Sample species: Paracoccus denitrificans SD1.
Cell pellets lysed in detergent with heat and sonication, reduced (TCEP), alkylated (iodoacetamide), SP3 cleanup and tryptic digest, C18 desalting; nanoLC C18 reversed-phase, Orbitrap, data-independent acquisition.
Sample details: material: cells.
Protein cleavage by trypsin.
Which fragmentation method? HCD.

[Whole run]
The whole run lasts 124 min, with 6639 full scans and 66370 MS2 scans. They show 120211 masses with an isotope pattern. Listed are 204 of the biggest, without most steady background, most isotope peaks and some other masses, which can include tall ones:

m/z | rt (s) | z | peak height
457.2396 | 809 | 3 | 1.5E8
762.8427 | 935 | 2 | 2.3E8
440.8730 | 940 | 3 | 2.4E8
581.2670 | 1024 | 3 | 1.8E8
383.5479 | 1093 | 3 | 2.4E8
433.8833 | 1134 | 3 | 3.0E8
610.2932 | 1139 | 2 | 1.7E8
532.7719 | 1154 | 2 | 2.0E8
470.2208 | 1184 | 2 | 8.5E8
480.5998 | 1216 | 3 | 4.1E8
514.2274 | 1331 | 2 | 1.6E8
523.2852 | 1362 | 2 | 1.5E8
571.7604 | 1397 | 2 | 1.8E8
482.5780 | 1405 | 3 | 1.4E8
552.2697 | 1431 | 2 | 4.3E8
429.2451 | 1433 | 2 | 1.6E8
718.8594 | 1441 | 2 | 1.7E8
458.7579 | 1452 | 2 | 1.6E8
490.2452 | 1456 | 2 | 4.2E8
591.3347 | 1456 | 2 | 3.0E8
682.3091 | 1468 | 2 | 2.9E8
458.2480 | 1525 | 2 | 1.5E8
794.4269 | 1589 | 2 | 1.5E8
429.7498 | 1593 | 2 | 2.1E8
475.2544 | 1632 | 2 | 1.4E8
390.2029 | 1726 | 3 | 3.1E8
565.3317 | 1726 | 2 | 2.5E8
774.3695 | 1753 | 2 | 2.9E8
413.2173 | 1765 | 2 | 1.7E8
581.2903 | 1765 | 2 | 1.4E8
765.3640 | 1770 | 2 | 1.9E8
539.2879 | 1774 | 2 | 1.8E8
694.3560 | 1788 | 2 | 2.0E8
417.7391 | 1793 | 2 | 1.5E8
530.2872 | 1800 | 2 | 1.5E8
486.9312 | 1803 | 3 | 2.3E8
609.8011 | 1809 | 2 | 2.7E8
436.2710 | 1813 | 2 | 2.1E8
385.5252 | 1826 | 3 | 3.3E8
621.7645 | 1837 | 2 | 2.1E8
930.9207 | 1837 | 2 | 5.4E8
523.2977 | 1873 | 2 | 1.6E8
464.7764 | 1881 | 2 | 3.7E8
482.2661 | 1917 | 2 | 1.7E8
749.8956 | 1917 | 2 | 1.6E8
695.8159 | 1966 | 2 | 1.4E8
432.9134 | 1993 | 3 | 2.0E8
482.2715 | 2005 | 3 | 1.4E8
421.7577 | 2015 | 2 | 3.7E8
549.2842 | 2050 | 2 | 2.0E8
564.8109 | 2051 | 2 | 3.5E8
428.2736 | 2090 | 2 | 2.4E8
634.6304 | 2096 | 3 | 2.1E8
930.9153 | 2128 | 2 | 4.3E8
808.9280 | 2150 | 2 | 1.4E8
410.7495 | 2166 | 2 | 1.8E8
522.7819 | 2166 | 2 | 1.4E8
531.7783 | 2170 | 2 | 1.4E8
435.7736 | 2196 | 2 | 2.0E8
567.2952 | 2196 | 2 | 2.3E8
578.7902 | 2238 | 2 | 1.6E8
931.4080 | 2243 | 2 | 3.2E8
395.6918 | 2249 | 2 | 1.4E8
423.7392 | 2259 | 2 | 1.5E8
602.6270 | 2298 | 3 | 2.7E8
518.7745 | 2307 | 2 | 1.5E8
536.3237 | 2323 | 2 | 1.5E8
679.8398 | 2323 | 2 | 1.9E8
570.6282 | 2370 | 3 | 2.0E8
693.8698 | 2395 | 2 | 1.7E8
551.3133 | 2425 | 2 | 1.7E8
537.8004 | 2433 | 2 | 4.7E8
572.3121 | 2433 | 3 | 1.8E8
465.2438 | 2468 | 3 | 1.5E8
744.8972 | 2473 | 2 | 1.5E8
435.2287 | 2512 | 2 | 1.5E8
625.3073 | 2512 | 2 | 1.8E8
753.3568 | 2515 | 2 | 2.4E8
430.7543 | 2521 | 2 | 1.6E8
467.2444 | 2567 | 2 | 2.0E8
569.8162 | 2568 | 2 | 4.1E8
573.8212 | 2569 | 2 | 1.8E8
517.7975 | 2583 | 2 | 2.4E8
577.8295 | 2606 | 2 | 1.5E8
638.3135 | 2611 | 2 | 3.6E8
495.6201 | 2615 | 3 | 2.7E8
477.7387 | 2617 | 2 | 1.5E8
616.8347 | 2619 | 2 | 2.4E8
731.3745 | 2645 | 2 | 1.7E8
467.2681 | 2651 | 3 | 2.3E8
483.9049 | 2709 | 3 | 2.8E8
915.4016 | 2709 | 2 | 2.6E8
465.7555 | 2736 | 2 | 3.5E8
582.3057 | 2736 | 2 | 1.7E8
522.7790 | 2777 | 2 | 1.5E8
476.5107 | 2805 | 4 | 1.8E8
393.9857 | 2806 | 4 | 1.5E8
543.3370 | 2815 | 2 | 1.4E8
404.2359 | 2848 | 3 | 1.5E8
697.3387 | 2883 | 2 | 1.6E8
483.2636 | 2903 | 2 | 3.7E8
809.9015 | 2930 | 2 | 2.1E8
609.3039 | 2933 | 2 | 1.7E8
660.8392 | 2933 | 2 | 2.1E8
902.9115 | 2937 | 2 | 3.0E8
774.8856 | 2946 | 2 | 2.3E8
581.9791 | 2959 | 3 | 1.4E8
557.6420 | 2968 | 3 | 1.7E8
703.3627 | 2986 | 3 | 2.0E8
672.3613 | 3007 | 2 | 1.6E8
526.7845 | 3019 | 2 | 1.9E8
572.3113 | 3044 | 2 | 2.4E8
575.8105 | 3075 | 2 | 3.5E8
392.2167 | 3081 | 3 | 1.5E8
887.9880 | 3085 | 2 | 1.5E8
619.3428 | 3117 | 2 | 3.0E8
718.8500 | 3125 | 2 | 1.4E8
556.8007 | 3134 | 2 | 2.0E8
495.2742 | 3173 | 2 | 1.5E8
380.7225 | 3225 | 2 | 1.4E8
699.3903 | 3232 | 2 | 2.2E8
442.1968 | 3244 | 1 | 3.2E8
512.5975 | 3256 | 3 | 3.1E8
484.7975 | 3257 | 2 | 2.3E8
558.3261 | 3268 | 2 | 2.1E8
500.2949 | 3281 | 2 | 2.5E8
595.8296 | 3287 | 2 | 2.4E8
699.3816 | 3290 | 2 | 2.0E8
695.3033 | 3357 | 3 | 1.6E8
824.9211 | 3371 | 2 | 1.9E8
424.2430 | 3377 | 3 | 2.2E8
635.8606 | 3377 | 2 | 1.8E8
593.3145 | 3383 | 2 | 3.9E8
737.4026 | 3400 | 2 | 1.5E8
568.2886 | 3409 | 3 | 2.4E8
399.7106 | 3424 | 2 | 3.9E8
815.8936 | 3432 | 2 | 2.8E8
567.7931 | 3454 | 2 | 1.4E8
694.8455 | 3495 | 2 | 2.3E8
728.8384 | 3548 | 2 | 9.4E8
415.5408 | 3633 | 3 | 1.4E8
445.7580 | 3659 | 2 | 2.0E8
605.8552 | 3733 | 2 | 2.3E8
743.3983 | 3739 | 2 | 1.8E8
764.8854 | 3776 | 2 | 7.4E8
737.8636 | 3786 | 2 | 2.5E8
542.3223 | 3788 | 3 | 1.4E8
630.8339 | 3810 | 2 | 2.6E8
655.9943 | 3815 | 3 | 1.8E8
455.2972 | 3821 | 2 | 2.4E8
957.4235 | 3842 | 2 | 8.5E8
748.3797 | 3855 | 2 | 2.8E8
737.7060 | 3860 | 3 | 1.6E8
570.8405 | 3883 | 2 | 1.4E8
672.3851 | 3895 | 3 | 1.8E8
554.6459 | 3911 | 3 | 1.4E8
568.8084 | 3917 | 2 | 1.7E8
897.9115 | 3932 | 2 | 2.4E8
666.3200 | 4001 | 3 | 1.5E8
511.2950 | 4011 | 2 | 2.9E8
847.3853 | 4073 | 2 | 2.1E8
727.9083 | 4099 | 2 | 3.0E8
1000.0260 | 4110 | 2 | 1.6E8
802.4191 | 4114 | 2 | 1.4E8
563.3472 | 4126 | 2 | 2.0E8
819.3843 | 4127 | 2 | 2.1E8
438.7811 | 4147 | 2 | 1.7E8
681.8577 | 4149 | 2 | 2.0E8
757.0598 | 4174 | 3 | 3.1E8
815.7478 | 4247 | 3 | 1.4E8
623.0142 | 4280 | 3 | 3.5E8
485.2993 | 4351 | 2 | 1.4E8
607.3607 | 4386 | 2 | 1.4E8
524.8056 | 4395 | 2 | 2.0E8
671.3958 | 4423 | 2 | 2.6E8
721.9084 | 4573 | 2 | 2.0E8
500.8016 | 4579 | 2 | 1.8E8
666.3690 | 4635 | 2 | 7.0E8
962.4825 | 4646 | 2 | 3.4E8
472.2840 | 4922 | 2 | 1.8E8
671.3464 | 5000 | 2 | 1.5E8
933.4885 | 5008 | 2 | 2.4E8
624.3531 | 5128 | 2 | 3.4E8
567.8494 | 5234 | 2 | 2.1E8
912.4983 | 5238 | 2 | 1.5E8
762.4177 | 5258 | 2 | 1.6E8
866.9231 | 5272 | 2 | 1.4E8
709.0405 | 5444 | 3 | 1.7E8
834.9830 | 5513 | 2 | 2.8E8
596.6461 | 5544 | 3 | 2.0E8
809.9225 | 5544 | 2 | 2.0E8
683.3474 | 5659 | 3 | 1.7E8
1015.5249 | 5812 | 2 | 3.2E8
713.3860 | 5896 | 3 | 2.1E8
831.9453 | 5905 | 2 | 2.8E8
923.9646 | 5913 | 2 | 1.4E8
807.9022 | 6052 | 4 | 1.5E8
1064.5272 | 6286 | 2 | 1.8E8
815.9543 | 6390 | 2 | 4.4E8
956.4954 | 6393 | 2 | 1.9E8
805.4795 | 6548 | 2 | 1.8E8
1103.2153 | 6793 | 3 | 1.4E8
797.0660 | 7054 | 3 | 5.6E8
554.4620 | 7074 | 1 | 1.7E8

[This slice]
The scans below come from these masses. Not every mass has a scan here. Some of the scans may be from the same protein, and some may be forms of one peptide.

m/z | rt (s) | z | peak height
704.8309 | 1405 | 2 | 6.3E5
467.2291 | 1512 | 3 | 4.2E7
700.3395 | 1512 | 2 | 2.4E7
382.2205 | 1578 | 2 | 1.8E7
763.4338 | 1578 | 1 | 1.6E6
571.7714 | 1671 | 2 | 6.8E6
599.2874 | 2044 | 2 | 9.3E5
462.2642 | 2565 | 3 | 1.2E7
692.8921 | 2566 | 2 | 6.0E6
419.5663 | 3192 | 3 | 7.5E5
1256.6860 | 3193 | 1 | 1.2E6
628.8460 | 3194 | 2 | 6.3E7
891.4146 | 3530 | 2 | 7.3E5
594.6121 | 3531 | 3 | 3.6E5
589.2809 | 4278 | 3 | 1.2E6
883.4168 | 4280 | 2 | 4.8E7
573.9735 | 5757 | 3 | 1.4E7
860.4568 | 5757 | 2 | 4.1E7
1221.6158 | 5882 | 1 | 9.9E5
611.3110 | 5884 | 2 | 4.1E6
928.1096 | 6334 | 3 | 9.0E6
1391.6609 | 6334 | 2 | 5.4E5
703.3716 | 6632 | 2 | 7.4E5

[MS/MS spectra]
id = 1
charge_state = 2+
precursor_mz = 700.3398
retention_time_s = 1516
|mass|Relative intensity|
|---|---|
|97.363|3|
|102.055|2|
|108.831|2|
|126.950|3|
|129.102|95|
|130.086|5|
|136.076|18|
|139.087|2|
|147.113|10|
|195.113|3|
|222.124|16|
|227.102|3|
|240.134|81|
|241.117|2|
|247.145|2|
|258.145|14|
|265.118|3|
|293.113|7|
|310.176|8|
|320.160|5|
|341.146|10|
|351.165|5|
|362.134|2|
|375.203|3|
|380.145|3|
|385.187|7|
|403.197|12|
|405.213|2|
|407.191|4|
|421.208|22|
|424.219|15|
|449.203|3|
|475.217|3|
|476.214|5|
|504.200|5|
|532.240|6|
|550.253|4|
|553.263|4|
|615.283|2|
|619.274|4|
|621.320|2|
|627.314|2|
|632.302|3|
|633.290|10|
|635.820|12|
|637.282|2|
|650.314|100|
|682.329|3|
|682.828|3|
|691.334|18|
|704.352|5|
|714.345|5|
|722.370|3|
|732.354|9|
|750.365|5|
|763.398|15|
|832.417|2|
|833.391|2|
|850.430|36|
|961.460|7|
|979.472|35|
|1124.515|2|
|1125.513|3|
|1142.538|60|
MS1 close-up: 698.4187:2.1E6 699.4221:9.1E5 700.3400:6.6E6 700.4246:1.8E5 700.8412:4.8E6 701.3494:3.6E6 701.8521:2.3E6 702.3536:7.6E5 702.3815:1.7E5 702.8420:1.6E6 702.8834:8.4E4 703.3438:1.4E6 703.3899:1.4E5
Call: EKYESLPENYK - 99%
Source protein: TRAP dicarboxylate transporter-DctP subunit (Pden_1563, A1B2B9)
Interpreted peaks: a1 (102.055); y1-H2O (129.102); y1-NH3 (130.086); Y immonium (136.076); y1 (147.113); int. PE (227.102); b2-H2O (240.134); b2-NH3 (241.117); b2 (258.145); int. YE-CO (265.118); int. YE (293.113); y2 (310.176); int. PEN (341.146); int. YES-H2O (362.134); int. YES (380.145); b3-H2O (403.197); y3-NH3 (407.191); b3 (421.208); y3 (424.219); b4-H2O (532.240); b4 (550.253); y4 (553.263); b5-H2O (619.274); y5-H2O (632.302); y5-NH3 (633.290); y10²⁺ (635.820); b5 (637.282); y5 (650.314); precursor-H2O²⁺ (691.334); a6 (722.370); b6-H2O (732.354); b6 (750.365); y6 (763.398); y7-H2O (832.417); y7 (850.430); y8-H2O (961.460); y8 (979.472); y9-NH3 (1125.513); y9 (1142.538)

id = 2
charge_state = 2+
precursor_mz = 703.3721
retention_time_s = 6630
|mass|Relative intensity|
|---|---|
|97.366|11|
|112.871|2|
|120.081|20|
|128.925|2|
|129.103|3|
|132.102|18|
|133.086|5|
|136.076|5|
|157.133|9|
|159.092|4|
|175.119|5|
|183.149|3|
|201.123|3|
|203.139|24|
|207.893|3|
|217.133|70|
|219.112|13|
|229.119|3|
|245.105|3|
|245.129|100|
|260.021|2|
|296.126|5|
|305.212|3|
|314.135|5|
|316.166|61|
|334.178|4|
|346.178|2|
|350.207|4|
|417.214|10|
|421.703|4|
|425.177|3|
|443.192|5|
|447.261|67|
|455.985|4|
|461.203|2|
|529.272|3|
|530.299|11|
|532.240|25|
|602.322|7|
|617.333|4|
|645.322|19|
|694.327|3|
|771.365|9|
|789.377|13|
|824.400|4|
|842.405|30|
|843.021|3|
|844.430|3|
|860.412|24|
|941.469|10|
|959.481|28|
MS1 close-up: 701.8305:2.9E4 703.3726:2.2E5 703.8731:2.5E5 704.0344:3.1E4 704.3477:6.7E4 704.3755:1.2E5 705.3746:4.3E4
Call: DPTFALGSAVPFAL - 99%
Source protein: TRAP dicarboxylate transporter-DctP subunit (Pden_1563, A1B2B9)
Interpreted peaks: F immonium (120.081); y1 (132.102); y2 (203.139); int. PF-CO (217.133); int. FA (219.112); int. PF (245.129); b3-H2O (296.126); b3 (314.135); int. PFA (316.166); int. PTF (346.178); y3 (350.207); int. PTFA (417.214); b4-H2O (443.192); y4 (447.261); b4 (461.203); int. PTFAL (530.299); b5 (532.240); a6 (617.333); b6 (645.322); b8-H2O (771.365); b8 (789.377); b9-H2O (842.405); b9 (860.412); b10-H2O (941.469); b10 (959.481)

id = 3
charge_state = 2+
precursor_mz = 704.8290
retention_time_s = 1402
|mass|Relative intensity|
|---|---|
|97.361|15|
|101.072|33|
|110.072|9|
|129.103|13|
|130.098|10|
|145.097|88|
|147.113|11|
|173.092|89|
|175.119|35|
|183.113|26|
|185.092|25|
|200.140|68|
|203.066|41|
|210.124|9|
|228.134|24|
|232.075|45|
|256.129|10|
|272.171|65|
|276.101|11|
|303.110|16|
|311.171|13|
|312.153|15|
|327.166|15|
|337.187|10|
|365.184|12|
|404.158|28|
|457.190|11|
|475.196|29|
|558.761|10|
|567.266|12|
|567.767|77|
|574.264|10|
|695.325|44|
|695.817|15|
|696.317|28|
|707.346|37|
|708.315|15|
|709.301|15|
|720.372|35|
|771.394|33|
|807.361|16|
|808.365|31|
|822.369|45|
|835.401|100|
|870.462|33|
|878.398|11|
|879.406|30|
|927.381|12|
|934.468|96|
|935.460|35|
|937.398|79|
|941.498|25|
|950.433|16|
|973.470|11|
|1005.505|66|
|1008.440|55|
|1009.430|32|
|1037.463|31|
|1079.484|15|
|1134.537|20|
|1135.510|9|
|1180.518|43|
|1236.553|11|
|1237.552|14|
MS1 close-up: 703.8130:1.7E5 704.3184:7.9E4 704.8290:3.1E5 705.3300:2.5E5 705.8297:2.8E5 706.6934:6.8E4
Call: TACQAVDANM[+15.9949]LQK - 90%
Source protein: TRAP dicarboxylate transporter-DctP subunit (Pden_1563, A1B2B9)
Interpreted peaks: Q immonium (101.072); y1-H2O (129.103); a2 (145.097); y1 (147.113); b2 (173.092); b3 (276.101); int. ACQ (303.110); b4 (404.158); b5-H2O (457.190); b5 (475.196); b6 (574.264); precursor-H2O²⁺ (695.817); precursor-NH3²⁺ (696.317); y6 (720.372); y7-CH4SO (771.394); y7 (835.401); y8 (934.468); y9 (1005.505)

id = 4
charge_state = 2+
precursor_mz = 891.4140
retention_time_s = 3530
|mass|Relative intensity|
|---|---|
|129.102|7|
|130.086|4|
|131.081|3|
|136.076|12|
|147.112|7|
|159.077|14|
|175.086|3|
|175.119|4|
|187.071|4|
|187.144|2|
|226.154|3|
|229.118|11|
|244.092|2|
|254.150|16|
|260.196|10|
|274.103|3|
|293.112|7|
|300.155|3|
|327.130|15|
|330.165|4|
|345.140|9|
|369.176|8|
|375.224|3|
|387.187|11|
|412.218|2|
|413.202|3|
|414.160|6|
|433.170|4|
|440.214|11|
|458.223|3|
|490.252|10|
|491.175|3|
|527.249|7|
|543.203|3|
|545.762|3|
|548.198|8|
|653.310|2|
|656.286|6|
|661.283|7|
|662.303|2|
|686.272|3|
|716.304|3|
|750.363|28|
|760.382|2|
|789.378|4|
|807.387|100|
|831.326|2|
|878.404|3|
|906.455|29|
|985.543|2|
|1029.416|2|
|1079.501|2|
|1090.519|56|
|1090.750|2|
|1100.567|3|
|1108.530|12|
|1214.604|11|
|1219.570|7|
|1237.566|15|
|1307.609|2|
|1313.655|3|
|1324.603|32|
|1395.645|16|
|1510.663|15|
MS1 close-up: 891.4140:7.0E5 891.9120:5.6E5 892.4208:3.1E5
Call: GTIDASEW(ox)VGPYDDLK - 90%
Source protein: TRAP dicarboxylate transporter-DctP subunit (Pden_1563, A1B2B9)
Interpreted peaks: y1-H2O (129.102); y1-NH3 (130.086); a2 (131.081); Y immonium (136.076); y1 (147.112); b2 (159.077); int. DA (187.071); int. ID (229.118); b3-H2O (254.150); y2 (260.196); int. DAS (274.103); int. IDA (300.155); int. TID (330.165); b4-H2O (369.176); y3 (375.224); b4 (387.187); int. GPYD (433.170); b5-H2O (440.214); b5 (458.223); y4 (490.252); int. PYDD (491.175); b6-H2O (527.249); y9-H2O²⁺ (545.762); y5 (653.310); b7-H2O (656.286); y6 (750.363); y7-H2O (789.378); y7 (807.387); y8 (906.455); y9-H2O (1090.519); y9 (1108.530); y10-H2O (1219.570); y10 (1237.566); y11 (1324.603); y12 (1395.645); y13 (1510.663)

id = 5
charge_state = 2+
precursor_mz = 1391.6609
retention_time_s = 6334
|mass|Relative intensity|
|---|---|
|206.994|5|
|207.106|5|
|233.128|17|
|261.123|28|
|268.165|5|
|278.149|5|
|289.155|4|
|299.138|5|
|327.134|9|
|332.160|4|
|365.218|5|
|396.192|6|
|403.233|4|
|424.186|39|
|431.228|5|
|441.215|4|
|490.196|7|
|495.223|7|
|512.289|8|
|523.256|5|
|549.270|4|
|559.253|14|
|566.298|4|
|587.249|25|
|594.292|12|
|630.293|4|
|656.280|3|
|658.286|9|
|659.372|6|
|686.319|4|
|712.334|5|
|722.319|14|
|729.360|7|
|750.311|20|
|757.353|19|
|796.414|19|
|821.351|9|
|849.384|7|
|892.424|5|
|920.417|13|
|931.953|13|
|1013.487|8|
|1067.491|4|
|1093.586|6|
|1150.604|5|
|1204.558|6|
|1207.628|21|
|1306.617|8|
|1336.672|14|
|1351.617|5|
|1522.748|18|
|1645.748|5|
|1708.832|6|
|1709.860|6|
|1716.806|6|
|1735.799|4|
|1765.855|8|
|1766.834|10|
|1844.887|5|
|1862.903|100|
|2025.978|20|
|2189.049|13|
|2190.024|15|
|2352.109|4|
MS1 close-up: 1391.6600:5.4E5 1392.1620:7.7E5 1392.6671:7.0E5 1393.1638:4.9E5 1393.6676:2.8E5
Call: VAPYYYYPGWWEGGPTVHFFFAK - 99%
Source protein: TRAP dicarboxylate transporter-DctP subunit (Pden_1563, A1B2B9)
Interpreted peaks: int. PY-CO (233.128); int. PY (261.123); b3 (268.165); int. YY-CO (299.138); int. YY (327.134); int. APY (332.160); y3 (365.218); a4 (403.233); int. PYY (424.186); b4 (431.228); int. YYY (490.196); int. APYY (495.223); y4 (512.289); a5 (566.298); int. PYYY (587.249); b5 (594.292); int. PGWWE (656.280); a6 (729.360); int. PYYYY (750.311); b6 (757.353); y6 (796.414); a7 (892.424); b7 (920.417); y16²⁺ (931.953); y17²⁺ (1013.487); y9 (1093.586); y10 (1150.604); y11 (1207.628); y21²⁺ (1306.617); y12 (1336.672); y13 (1522.748); y14 (1708.832); y15 (1765.855); y16-H2O (1844.887); y16 (1862.903); y17 (2025.978); y18 (2189.049); y19 (2352.109)

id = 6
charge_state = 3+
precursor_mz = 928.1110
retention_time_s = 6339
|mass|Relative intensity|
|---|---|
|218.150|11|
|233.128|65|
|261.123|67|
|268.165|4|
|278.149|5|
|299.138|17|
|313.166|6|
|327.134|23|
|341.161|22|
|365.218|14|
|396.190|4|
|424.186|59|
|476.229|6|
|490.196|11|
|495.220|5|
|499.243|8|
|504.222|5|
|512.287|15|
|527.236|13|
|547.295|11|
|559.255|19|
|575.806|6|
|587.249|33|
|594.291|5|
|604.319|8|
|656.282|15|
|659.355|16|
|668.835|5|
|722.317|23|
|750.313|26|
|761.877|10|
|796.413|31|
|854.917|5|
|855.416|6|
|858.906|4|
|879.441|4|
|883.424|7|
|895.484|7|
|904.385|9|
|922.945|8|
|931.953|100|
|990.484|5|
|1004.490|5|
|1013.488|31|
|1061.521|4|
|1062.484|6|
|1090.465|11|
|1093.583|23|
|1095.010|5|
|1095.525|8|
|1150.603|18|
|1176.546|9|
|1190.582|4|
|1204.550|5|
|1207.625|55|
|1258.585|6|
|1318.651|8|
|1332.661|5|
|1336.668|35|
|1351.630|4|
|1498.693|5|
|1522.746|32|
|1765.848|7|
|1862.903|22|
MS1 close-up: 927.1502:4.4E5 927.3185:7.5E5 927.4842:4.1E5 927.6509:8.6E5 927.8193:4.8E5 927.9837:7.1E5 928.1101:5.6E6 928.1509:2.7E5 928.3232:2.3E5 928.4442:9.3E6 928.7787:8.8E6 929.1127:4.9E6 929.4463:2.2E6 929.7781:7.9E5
The same neutral mass as scan 5, at another charge and at about the same time. Shared peaks include scan 5's y10, y11, y12, y13, y15, y16, y16²⁺ and y17²⁺.
Call: VAPYYYYPGWWEGGPTVHFFFAK - 99%
Source protein: TRAP dicarboxylate transporter-DctP subunit (Pden_1563, A1B2B9)
Interpreted peaks: y2 (218.150); int. PY-CO (233.128); int. PY (261.123); b3 (268.165); int. YY-CO (299.138); int. YY (327.134); int. PGW (341.161); y3 (365.218); int. PYY (424.186); int. YYY (490.196); int. APYY (495.220); int. YPGW (504.222); y4 (512.287); y9²⁺ (547.295); y10²⁺ (575.806); int. PYYY (587.249); b5 (594.291); y11²⁺ (604.319); int. PGWWE (656.282); y5 (659.355); y12²⁺ (668.835); int. PYYYY (750.313); y13²⁺ (761.877); y6 (796.413); y14²⁺ (854.917); y14²⁺ isotope (855.416); y15²⁺ (883.424); y7 (895.484); y16-H2O²⁺ (922.945); y16²⁺ (931.953); y17²⁺ (1013.488); b18²⁺ (1062.484); y9 (1093.583); y18²⁺ (1095.010); y10 (1150.603); y19²⁺ (1176.546); y11 (1207.625); y12-H2O (1318.651); y12 (1336.668); y13 (1522.746); y15 (1765.848); y16 (1862.903)

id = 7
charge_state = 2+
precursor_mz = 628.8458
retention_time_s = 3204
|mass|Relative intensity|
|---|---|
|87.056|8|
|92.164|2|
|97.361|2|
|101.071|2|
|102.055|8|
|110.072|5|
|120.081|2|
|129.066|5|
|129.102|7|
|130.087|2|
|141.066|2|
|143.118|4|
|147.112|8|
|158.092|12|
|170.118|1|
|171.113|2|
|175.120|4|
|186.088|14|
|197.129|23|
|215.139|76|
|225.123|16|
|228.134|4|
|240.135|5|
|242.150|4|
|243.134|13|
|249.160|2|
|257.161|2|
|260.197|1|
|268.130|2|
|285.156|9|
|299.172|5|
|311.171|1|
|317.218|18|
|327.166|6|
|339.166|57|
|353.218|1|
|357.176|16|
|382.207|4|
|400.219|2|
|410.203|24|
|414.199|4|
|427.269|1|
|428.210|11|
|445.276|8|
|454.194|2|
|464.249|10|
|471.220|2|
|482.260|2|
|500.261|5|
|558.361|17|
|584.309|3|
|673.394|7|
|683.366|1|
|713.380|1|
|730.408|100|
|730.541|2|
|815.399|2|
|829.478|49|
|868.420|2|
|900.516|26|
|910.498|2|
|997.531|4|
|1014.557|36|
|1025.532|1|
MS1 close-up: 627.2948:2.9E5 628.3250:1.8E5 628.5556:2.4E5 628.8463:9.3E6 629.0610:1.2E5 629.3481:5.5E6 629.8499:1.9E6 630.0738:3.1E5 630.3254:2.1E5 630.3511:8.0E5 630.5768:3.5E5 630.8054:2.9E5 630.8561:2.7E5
Call: EINAVGDLQGLK - 99%
Source protein: TRAP dicarboxylate transporter-DctP subunit (Pden_1563, A1B2B9)
Interpreted peaks: N immonium (87.056); Q immonium (101.071); a1 (102.055); y1-H2O (129.102); y1-NH3 (130.087); int. AV-CO (143.118); y1 (147.112); int. NA-CO (158.092); int. AV (171.113); int. NA (186.088); a2 (215.139); b2-H2O (225.123); int. IN (228.134); int. LQ (242.150); b2 (243.134); y2 (260.197); int. NAV (285.156); int. INA (299.172); y3 (317.218); b3-H2O (339.166); b3 (357.176); a4 (400.219); b4-H2O (410.203); int. GDLQ (414.199); y4-H2O (427.269); b4 (428.210); y4 (445.276); y5 (558.361); b6 (584.309); y6 (673.394); y7-NH3 (713.380); y7 (730.408); y8 (829.478); y9 (900.516); y10-NH3 (997.531); y10 (1014.557)

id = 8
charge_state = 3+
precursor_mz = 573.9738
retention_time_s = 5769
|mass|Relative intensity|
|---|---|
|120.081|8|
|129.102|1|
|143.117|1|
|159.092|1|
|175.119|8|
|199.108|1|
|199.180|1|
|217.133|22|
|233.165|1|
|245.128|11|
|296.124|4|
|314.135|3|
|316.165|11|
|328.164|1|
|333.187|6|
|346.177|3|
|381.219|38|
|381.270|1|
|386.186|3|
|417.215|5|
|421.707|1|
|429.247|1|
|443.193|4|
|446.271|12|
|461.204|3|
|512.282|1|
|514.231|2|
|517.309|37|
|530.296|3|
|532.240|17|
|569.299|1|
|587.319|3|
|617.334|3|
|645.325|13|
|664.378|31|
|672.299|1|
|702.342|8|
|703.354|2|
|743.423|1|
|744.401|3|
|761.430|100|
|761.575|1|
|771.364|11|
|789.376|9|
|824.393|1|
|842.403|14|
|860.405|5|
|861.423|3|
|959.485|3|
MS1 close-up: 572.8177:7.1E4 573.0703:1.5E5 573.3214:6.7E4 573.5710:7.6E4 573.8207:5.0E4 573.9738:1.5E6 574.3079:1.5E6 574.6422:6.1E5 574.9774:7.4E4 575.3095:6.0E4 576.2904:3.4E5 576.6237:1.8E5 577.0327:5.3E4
Against scan 2, the neutral mass is about 314.17 Da heavier. The peaks in common include that scan's b3, b4, b5, b6, b8 and b10. Moved by the same mass: scan 2's y1 to 446.271 (y4 here), y2 to 517.309 (y5 here), y3 to 664.378 (y6 here), y4 to 761.430 (y7 here).
Call: DPTFALGSAVPFALSAR - 99%
Source protein: TRAP dicarboxylate transporter-DctP subunit (Pden_1563, A1B2B9)
Interpreted peaks: F immonium (120.081); y1 (175.119); int. PT (199.108); int. PF-CO (217.133); int. PF (245.128); b3-H2O (296.124); b3 (314.135); y3-NH3 (316.165); int. PTF-H2O (328.164); y3 (333.187); int. PTF (346.177); y7²⁺ (381.219); int. PTFA (417.215); y4-NH3 (429.247); b4-H2O (443.193); y4 (446.271); b4 (461.204); b5-H2O (514.231); y5 (517.309); int. PTFAL (530.296); b5 (532.240); int. PTFALG (587.319); a6 (617.334); b6 (645.325); y6 (664.378); b7 (702.342); y7-H2O (743.423); y7-NH3 (744.401); y7 (761.430); b8-H2O (771.364); b8 (789.376); b9-H2O (842.403); b10 (959.485)

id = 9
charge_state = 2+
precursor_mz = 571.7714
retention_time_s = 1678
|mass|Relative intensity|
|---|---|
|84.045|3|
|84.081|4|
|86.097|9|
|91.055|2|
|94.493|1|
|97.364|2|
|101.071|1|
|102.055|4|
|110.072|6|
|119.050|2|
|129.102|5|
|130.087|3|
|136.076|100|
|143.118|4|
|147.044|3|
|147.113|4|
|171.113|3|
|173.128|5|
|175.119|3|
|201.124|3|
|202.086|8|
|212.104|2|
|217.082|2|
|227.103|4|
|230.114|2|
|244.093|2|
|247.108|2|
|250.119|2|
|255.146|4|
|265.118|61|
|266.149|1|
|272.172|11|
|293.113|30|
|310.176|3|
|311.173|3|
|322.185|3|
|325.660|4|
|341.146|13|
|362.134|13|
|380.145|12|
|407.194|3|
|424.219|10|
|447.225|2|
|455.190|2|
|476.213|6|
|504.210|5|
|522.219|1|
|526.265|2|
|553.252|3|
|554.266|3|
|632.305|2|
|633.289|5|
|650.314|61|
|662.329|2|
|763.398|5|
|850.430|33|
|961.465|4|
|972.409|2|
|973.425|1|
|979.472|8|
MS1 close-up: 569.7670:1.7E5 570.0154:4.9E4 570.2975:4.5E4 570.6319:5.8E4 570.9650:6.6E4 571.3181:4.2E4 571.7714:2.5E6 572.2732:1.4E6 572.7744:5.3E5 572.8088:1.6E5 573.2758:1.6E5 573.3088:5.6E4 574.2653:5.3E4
Compared with scan 1, this peptide measures about 257.14 Da lighter. Shared peaks include scan 1's y1, y2, y3, y5, y6, y7 and y8. Moved by the same mass: that scan's b4 to 293.113 (b2 here), b5 to 380.145 (b3 here).
Call: YESLPENYK - 99%
Source protein: TRAP dicarboxylate transporter-DctP subunit (Pden_1563, A1B2B9)
Interpreted peaks: E-H2O immonium (84.045); K-NH3 immonium (84.081); L/I immonium (86.097); E immonium (102.055); y1-H2O (129.102); y1-NH3 (130.087); Y immonium (136.076); y1 (147.113); int. SL-CO (173.128); int. SL (201.124); int. ES (217.082); int. PE (227.103); int. EN (244.093); a2 (265.118); b2 (293.113); y2 (310.176); y5²⁺ (325.660); int. PEN (341.146); b3-H2O (362.134); b3 (380.145); y3-NH3 (407.194); y3 (424.219); int. PENY (504.210); y5-H2O (632.305); y5-NH3 (633.289); y5 (650.314); y6 (763.398); y7 (850.430); y8-H2O (961.465); y8 (979.472)

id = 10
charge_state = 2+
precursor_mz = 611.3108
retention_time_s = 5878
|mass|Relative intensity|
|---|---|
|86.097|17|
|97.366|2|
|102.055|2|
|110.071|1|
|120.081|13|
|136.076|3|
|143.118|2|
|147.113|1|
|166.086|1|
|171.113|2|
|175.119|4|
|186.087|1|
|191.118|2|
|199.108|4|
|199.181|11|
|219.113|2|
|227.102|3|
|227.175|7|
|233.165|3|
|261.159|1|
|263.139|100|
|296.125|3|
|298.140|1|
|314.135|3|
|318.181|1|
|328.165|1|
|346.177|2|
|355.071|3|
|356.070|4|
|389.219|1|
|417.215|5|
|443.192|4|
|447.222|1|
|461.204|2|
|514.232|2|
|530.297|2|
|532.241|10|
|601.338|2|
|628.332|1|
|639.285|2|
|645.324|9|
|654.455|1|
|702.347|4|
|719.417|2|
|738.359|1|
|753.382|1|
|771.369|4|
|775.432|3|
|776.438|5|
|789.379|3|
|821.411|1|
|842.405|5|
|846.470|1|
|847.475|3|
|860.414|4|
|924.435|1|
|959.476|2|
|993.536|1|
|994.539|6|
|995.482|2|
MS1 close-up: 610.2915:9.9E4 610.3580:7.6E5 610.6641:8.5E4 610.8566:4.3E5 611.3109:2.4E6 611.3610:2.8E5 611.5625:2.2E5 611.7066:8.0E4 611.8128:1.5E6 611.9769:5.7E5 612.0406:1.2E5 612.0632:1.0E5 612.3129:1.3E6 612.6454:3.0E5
Relative to scan 2, the neutral mass is about 184.12 Da lighter. Shared peaks include that scan's b3, b4, b5, b6, b8, b9 and b10. Moved by the same mass: that scan's y3 to 166.086 (y1 here), y4 to 263.139 (y2 here).
Call: DPTFALGSAVPF - 99%
Source protein: TRAP dicarboxylate transporter-DctP subunit (Pden_1563, A1B2B9)
Interpreted peaks: L/I immonium (86.097); F immonium (120.081); int. LG-CO (143.118); y1 (166.086); int. LG (171.113); int. FA-CO (191.118); int. PT (199.108); int. FA (219.113); y2 (263.139); b3-H2O (296.125); b3 (314.135); int. PTF-H2O (328.165); int. PTF (346.177); int. FALG (389.219); int. PTFA (417.215); b4-H2O (443.192); b4 (461.204); b5-H2O (514.232); int. PTFAL (530.297); b5 (532.241); b6 (645.324); b7 (702.347); b8-H2O (771.369); b8 (789.379); b9-H2O (842.405); b9 (860.414); b10 (959.476)

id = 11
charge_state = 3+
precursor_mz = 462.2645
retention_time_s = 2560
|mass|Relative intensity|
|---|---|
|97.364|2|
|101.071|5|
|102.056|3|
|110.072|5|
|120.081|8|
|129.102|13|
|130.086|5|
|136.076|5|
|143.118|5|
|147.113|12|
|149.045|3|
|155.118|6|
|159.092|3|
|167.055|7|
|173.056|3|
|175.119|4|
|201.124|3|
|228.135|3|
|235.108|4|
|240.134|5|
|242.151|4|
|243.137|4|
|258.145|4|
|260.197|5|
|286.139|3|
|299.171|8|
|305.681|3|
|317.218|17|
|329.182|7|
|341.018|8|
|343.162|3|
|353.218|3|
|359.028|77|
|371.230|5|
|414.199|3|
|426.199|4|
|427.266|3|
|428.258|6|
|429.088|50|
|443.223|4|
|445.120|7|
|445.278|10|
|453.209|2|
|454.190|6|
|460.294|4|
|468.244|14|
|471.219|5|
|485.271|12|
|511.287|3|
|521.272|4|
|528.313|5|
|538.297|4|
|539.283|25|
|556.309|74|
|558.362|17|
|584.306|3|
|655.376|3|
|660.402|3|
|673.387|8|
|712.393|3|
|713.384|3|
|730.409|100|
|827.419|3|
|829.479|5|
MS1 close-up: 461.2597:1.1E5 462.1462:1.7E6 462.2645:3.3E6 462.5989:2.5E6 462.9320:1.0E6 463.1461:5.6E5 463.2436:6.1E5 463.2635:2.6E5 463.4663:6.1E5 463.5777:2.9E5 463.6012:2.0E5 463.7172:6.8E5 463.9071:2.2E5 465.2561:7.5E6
Against scan 7, this peptide measures about 128.09 Da heavier. The peaks in common include that scan's y1, y2, y3, y4, y5, y6, y7 and y8. Shifted by that mass: that scan's b2 to 371.230 (b3 here), b3 to 485.271 (b4 here), b4 to 556.309 (b5 here), b6 to 712.393 (b7 here).
Call: KEINAVGDLQGLK - 99%
Source protein: TRAP dicarboxylate transporter-DctP subunit (Pden_1563, A1B2B9)
Interpreted peaks: Q immonium (101.071); E immonium (102.056); y1-H2O (129.102); y1-NH3 (130.086); y1 (147.113); int. GD (173.056); int. IN (228.135); b2-H2O (240.134); int. LQ (242.151); b4²⁺ (243.137); b2 (258.145); y2 (260.197); int. GDL (286.139); int. INA (299.171); y3 (317.218); int. AVGD (343.162); b3-H2O (353.218); b3 (371.230); int. GDLQ (414.199); y4-H2O (427.266); y4 (445.278); b4-NH3 (468.244); b4 (485.271); a5 (528.313); b5-H2O (538.297); b5-NH3 (539.283); b5 (556.309); y5 (558.362); b6 (655.376); y6 (673.387); b7 (712.393); y7-NH3 (713.384); y7 (730.409); b8 (827.419); y8 (829.479)

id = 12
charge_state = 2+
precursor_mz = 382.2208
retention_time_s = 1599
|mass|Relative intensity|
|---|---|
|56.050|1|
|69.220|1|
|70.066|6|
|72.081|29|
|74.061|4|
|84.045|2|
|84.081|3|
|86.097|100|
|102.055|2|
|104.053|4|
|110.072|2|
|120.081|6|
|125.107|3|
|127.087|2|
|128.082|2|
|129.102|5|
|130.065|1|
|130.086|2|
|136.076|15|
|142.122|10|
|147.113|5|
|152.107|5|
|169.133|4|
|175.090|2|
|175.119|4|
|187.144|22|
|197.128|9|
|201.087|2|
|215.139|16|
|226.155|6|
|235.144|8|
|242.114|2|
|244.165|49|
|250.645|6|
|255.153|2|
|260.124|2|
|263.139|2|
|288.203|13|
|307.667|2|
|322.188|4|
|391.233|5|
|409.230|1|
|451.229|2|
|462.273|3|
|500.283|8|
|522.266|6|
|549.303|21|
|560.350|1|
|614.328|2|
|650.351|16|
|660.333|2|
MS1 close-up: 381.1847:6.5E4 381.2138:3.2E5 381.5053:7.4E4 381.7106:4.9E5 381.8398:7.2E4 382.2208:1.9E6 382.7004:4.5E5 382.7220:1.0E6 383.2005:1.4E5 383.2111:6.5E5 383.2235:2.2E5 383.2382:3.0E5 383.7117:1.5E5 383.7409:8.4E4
Call: LTSAFPK - 99%
Source protein: TRAP dicarboxylate transporter-DctP subunit (Pden_1563, A1B2B9)
Interpreted peaks: P immonium (70.066); T immonium (74.061); K-NH3 immonium (84.081); L/I immonium (86.097); F immonium (120.081); y1-H2O (129.102); y1-NH3 (130.086); y1 (147.113); a2 (187.144); b2-H2O (197.128); b2 (215.139); y2-H2O (226.155); int. TSA-H2O (242.114); y2 (244.165); int. TSA (260.124); y3 (391.233); y4 (462.273); y5 (549.303); y6 (650.351)

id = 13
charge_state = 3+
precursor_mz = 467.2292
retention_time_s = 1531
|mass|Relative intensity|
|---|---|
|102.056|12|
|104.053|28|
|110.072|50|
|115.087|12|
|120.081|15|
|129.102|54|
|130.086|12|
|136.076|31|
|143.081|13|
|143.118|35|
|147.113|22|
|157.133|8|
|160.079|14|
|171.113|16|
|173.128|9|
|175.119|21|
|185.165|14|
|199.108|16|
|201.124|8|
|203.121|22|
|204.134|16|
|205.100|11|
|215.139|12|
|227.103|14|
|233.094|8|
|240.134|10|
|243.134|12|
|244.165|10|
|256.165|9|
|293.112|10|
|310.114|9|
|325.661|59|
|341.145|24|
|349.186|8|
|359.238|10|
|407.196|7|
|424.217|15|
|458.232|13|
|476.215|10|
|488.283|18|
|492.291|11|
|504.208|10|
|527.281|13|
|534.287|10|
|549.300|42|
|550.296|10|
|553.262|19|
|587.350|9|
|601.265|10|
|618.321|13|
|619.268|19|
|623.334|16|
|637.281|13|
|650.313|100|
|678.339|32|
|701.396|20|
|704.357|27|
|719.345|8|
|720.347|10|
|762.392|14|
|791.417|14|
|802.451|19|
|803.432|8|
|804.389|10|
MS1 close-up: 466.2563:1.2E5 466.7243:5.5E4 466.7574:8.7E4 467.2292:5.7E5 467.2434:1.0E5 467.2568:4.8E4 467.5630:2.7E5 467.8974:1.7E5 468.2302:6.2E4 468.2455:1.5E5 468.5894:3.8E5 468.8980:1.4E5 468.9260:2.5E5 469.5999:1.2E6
The same neutral mass as scan 1, in a different charge state and at about the same time. Shared peaks include that scan's b5, y1, y3, y4 and y5.
Call: EKYESLPENYK - 99%
Source protein: TRAP dicarboxylate transporter-DctP subunit (Pden_1563, A1B2B9)
Interpreted peaks: a1 (102.056); y1-H2O (129.102); y1-NH3 (130.086); Y immonium (136.076); y1 (147.113); b2-H2O (240.134); y5²⁺ (325.661); int. PEN (341.145); y3-NH3 (407.196); y3 (424.217); int. PENY (504.208); y4 (553.262); b5-H2O (619.268); b5 (637.281); y5 (650.313)
Looks chimeric with: MTNVELAR, 2+, precursor 467.24. Ions: y1 (175.119); b2 (233.094); y3 (359.238); y4 (488.283); y5 (587.350); y6 (701.396)

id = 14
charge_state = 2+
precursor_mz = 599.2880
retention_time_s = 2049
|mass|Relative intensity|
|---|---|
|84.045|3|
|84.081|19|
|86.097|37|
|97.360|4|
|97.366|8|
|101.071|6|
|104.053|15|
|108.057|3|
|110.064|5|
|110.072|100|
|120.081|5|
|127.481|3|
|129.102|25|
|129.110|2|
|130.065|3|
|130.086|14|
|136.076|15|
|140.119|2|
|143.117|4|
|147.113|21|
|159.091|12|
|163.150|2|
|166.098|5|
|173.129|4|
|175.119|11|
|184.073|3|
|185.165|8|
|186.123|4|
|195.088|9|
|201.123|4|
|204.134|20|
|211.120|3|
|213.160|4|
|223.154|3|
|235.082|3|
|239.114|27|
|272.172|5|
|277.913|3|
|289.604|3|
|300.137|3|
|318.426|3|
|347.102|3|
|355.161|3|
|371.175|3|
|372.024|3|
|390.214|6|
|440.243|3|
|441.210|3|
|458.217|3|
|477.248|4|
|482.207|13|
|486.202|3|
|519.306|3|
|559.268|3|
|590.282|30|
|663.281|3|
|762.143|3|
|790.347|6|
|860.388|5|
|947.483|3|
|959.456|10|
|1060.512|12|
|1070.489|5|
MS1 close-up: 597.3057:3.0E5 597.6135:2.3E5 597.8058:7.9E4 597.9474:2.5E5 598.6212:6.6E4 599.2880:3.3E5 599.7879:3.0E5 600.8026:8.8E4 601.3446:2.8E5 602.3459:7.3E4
Call: HTVGYYSWGK - 99%
Source protein: TRAP dicarboxylate transporter-DctP subunit (Pden_1563, A1B2B9)
Interpreted peaks: K-NH3 immonium (84.081); H immonium (110.072); y1-H2O (129.102); y1-NH3 (130.086); Y immonium (136.076); y1 (147.113); W immonium (159.091); int. TV-CO (173.129); y2-H2O (186.123); int. TV (201.123); y2 (204.134); a2 (211.120); b2 (239.114); y3 (390.214); y4 (477.248); precursor-H2O²⁺ (590.282); b7-H2O (790.347); y7 (860.388); y8 (959.456); y9 (1060.512)

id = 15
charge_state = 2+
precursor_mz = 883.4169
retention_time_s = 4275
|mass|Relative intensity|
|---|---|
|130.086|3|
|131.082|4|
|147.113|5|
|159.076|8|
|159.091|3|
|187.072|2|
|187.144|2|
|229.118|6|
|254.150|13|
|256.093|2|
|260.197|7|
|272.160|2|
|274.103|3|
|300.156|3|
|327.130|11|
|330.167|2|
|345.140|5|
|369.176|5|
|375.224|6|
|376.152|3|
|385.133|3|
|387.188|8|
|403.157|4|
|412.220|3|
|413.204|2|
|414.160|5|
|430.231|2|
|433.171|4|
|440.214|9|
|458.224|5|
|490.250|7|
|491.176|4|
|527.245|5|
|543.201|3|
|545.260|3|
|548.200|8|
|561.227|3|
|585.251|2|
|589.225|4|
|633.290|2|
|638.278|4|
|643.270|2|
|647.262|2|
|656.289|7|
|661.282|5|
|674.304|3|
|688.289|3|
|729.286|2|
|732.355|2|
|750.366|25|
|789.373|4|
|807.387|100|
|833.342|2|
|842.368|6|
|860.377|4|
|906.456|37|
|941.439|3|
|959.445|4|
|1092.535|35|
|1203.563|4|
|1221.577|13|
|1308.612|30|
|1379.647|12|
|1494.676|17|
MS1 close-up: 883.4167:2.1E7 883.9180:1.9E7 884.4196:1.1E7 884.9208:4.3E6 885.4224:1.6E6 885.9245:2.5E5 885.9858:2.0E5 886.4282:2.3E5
Compared with scan 4, the neutral mass is about 15.99 Da lighter. Recurring here: that scan's b5, y1, y2, y3, y4, y6, y7 and y8. Shifted by that mass: that scan's y9 to 1092.535, y10 to 1221.577, y11 to 1308.612, y12 to 1379.647, y13 to 1494.676.
Call: GTIDASEWVGPYDDLK - 99%
Source protein: TRAP dicarboxylate transporter-DctP subunit (Pden_1563, A1B2B9)
Interpreted peaks: y1-NH3 (130.086); a2 (131.082); y1 (147.113); b2 (159.076); W immonium (159.091); int. DA (187.072); int. ID (229.118); b3-H2O (254.150); int. DAS-H2O (256.093); y2 (260.197); b3 (272.160); int. DAS (274.103); int. IDA (300.156); int. TID (330.167); b4-H2O (369.176); y3 (375.224); int. PYD (376.152); b4 (387.188); a5 (430.231); int. GPYD (433.171); b5-H2O (440.214); b5 (458.224); y4 (490.250); int. PYDD (491.176); b6-H2O (527.245); b6 (545.260); b7-H2O (656.289); b7 (674.304); y6-H2O (732.355); y6 (750.366); y7-H2O (789.373); y7 (807.387); b8-H2O (842.368); b8 (860.377); y8 (906.456); b9-H2O (941.439); b9 (959.445); y9 (1092.535); y10-H2O (1203.563); y10 (1221.577); y11 (1308.612); y12 (1379.647); y13 (1494.676)

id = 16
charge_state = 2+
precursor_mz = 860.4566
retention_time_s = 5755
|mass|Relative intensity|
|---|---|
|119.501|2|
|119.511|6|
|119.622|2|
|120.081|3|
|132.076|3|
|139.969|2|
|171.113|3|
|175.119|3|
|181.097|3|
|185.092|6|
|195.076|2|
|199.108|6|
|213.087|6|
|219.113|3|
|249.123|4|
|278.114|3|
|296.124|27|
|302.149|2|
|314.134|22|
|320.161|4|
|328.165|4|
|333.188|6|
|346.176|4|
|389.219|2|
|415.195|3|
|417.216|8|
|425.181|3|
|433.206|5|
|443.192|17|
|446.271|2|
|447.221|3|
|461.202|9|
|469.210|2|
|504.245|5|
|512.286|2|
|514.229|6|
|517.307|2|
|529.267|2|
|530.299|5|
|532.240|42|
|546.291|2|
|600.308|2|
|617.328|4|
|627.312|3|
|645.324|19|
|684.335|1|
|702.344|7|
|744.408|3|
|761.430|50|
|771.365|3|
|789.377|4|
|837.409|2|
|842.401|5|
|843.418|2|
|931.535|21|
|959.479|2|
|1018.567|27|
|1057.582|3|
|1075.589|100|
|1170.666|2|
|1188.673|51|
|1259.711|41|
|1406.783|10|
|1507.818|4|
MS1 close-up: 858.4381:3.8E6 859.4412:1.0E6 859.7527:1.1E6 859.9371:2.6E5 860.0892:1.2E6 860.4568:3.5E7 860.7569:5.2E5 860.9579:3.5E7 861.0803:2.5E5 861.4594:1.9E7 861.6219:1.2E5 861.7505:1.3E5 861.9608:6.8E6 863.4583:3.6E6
Same neutral mass as scan 8, in a different charge state and at about the same time. Recurring here: scan 8's b7, b8, b10, y1, y3, y4, y5 and y7.
Call: DPTFALGSAVPFALSAR - 99%
Source protein: TRAP dicarboxylate transporter-DctP subunit (Pden_1563, A1B2B9)
Interpreted peaks: F immonium (120.081); int. LG (171.113); y1 (175.119); int. PT-H2O (181.097); a2 (185.092); b2-H2O (195.076); int. PT (199.108); b2 (213.087); int. FA (219.113); int. TF (249.123); b3-H2O (296.124); int. TFA-H2O (302.149); b3 (314.134); int. TFA (320.161); int. PTF-H2O (328.165); y3 (333.188); int. PTF (346.176); int. FALG (389.219); int. PTFA (417.216); a4 (433.206); b4-H2O (443.192); y4 (446.271); b4 (461.202); a5 (504.245); b5-H2O (514.229); y5 (517.307); int. PTFAL (530.299); b5 (532.240); a6 (617.328); b6-H2O (627.312); b6 (645.324); b7-H2O (684.335); b7 (702.344); y7-NH3 (744.408); y7 (761.430); b8-H2O (771.365); b8 (789.377); b9-H2O (842.401); y9 (931.535); b10 (959.479); y10 (1018.567); y11-H2O (1057.582); y11 (1075.589); y12-H2O (1170.666); y12 (1188.673); y13 (1259.711); y14 (1406.783); y15 (1507.818)

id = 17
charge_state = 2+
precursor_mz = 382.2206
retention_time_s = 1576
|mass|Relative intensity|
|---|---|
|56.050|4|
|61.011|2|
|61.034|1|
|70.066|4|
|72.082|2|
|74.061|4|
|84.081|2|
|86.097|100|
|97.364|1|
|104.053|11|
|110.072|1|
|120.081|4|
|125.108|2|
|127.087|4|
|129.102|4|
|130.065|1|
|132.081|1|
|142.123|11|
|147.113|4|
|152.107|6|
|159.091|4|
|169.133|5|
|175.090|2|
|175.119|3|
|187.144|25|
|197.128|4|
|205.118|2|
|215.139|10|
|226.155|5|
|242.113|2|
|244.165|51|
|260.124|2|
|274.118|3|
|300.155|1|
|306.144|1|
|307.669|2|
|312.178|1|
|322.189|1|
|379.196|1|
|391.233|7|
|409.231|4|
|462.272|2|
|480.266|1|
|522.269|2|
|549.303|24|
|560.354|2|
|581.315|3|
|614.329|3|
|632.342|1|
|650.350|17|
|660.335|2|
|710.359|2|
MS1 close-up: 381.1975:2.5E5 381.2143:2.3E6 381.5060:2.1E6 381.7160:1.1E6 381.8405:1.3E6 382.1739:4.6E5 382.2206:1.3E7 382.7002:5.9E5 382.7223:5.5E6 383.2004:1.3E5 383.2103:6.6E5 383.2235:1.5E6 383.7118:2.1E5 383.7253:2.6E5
Same precursor as scan 12 and at about the same time. Shared peaks include that scan's b2, y1, y2, y3, y4, y5 and y6.
Call: LTSAFPK - 99%
Source protein: TRAP dicarboxylate transporter-DctP subunit (Pden_1563, A1B2B9)
Interpreted peaks: P immonium (70.066); T immonium (74.061); K-NH3 immonium (84.081); L/I immonium (86.097); F immonium (120.081); y1-H2O (129.102); y1 (147.113); a2 (187.144); b2-H2O (197.128); b2 (215.139); y2-H2O (226.155); int. TSA-H2O (242.113); y2 (244.165); int. TSA (260.124); int. SAF (306.144); y3 (391.233); y4 (462.272); y5 (549.303); y6-H2O (632.342); y6 (650.350)

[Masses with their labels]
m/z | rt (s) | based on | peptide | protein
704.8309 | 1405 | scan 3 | TACQAVDANM[+15.9949]LQK | TRAP dicarboxylate transporter-DctP subunit (A1B2B9)
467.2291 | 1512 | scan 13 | EKYESLPENYK | TRAP dicarboxylate transporter-DctP subunit (A1B2B9)
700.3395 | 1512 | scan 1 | EKYESLPENYK | TRAP dicarboxylate transporter-DctP subunit (A1B2B9)
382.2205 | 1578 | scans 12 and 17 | LTSAFPK | TRAP dicarboxylate transporter-DctP subunit (A1B2B9)
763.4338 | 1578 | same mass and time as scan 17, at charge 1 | LTSAFPK | TRAP dicarboxylate transporter-DctP subunit (A1B2B9)
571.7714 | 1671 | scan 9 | YESLPENYK | TRAP dicarboxylate transporter-DctP subunit (A1B2B9)
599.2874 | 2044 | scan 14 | HTVGYYSWGK | TRAP dicarboxylate transporter-DctP subunit (A1B2B9)
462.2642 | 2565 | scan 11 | KEINAVGDLQGLK | TRAP dicarboxylate transporter-DctP subunit (A1B2B9)
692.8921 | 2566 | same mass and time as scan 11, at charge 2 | KEINAVGDLQGLK | TRAP dicarboxylate transporter-DctP subunit (A1B2B9)
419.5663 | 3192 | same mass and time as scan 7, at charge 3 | EINAVGDLQGLK | TRAP dicarboxylate transporter-DctP subunit (A1B2B9)
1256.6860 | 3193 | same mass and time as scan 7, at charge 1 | EINAVGDLQGLK | TRAP dicarboxylate transporter-DctP subunit (A1B2B9)
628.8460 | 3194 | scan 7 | EINAVGDLQGLK | TRAP dicarboxylate transporter-DctP subunit (A1B2B9)
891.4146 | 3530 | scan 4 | GTIDASEW(ox)VGPYDDLK | TRAP dicarboxylate transporter-DctP subunit (A1B2B9)
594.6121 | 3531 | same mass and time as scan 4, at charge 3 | GTIDASEW(ox)VGPYDDLK | TRAP dicarboxylate transporter-DctP subunit (A1B2B9)
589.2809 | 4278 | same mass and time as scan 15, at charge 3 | GTIDASEWVGPYDDLK | TRAP dicarboxylate transporter-DctP subunit (A1B2B9)
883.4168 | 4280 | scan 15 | GTIDASEWVGPYDDLK | TRAP dicarboxylate transporter-DctP subunit (A1B2B9)
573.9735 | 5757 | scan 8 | DPTFALGSAVPFALSAR | TRAP dicarboxylate transporter-DctP subunit (A1B2B9)
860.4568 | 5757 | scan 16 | DPTFALGSAVPFALSAR | TRAP dicarboxylate transporter-DctP subunit (A1B2B9)
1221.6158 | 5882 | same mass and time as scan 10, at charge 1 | DPTFALGSAVPF | TRAP dicarboxylate transporter-DctP subunit (A1B2B9)
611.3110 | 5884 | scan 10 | DPTFALGSAVPF | TRAP dicarboxylate transporter-DctP subunit (A1B2B9)
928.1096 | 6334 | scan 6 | VAPYYYYPGWWEGGPTVHFFFAK | TRAP dicarboxylate transporter-DctP subunit (A1B2B9)
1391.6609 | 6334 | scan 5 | VAPYYYYPGWWEGGPTVHFFFAK | TRAP dicarboxylate transporter-DctP subunit (A1B2B9)
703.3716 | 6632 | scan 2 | DPTFALGSAVPFAL | TRAP dicarboxylate transporter-DctP subunit (A1B2B9)

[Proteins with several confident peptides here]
- Scans 1, 2, 3, 4, 5, 6, 7, 8, 9, 10, 11, 12, 13, 14, 15, 16 and 17: 12 peptides of TRAP dicarboxylate transporter-DctP subunit (Pden_1563, A1B2B9). These scans cover residues 45-51, 104-130, 172-184, 217-232, 238-271 and 276-288 of its 374 residues.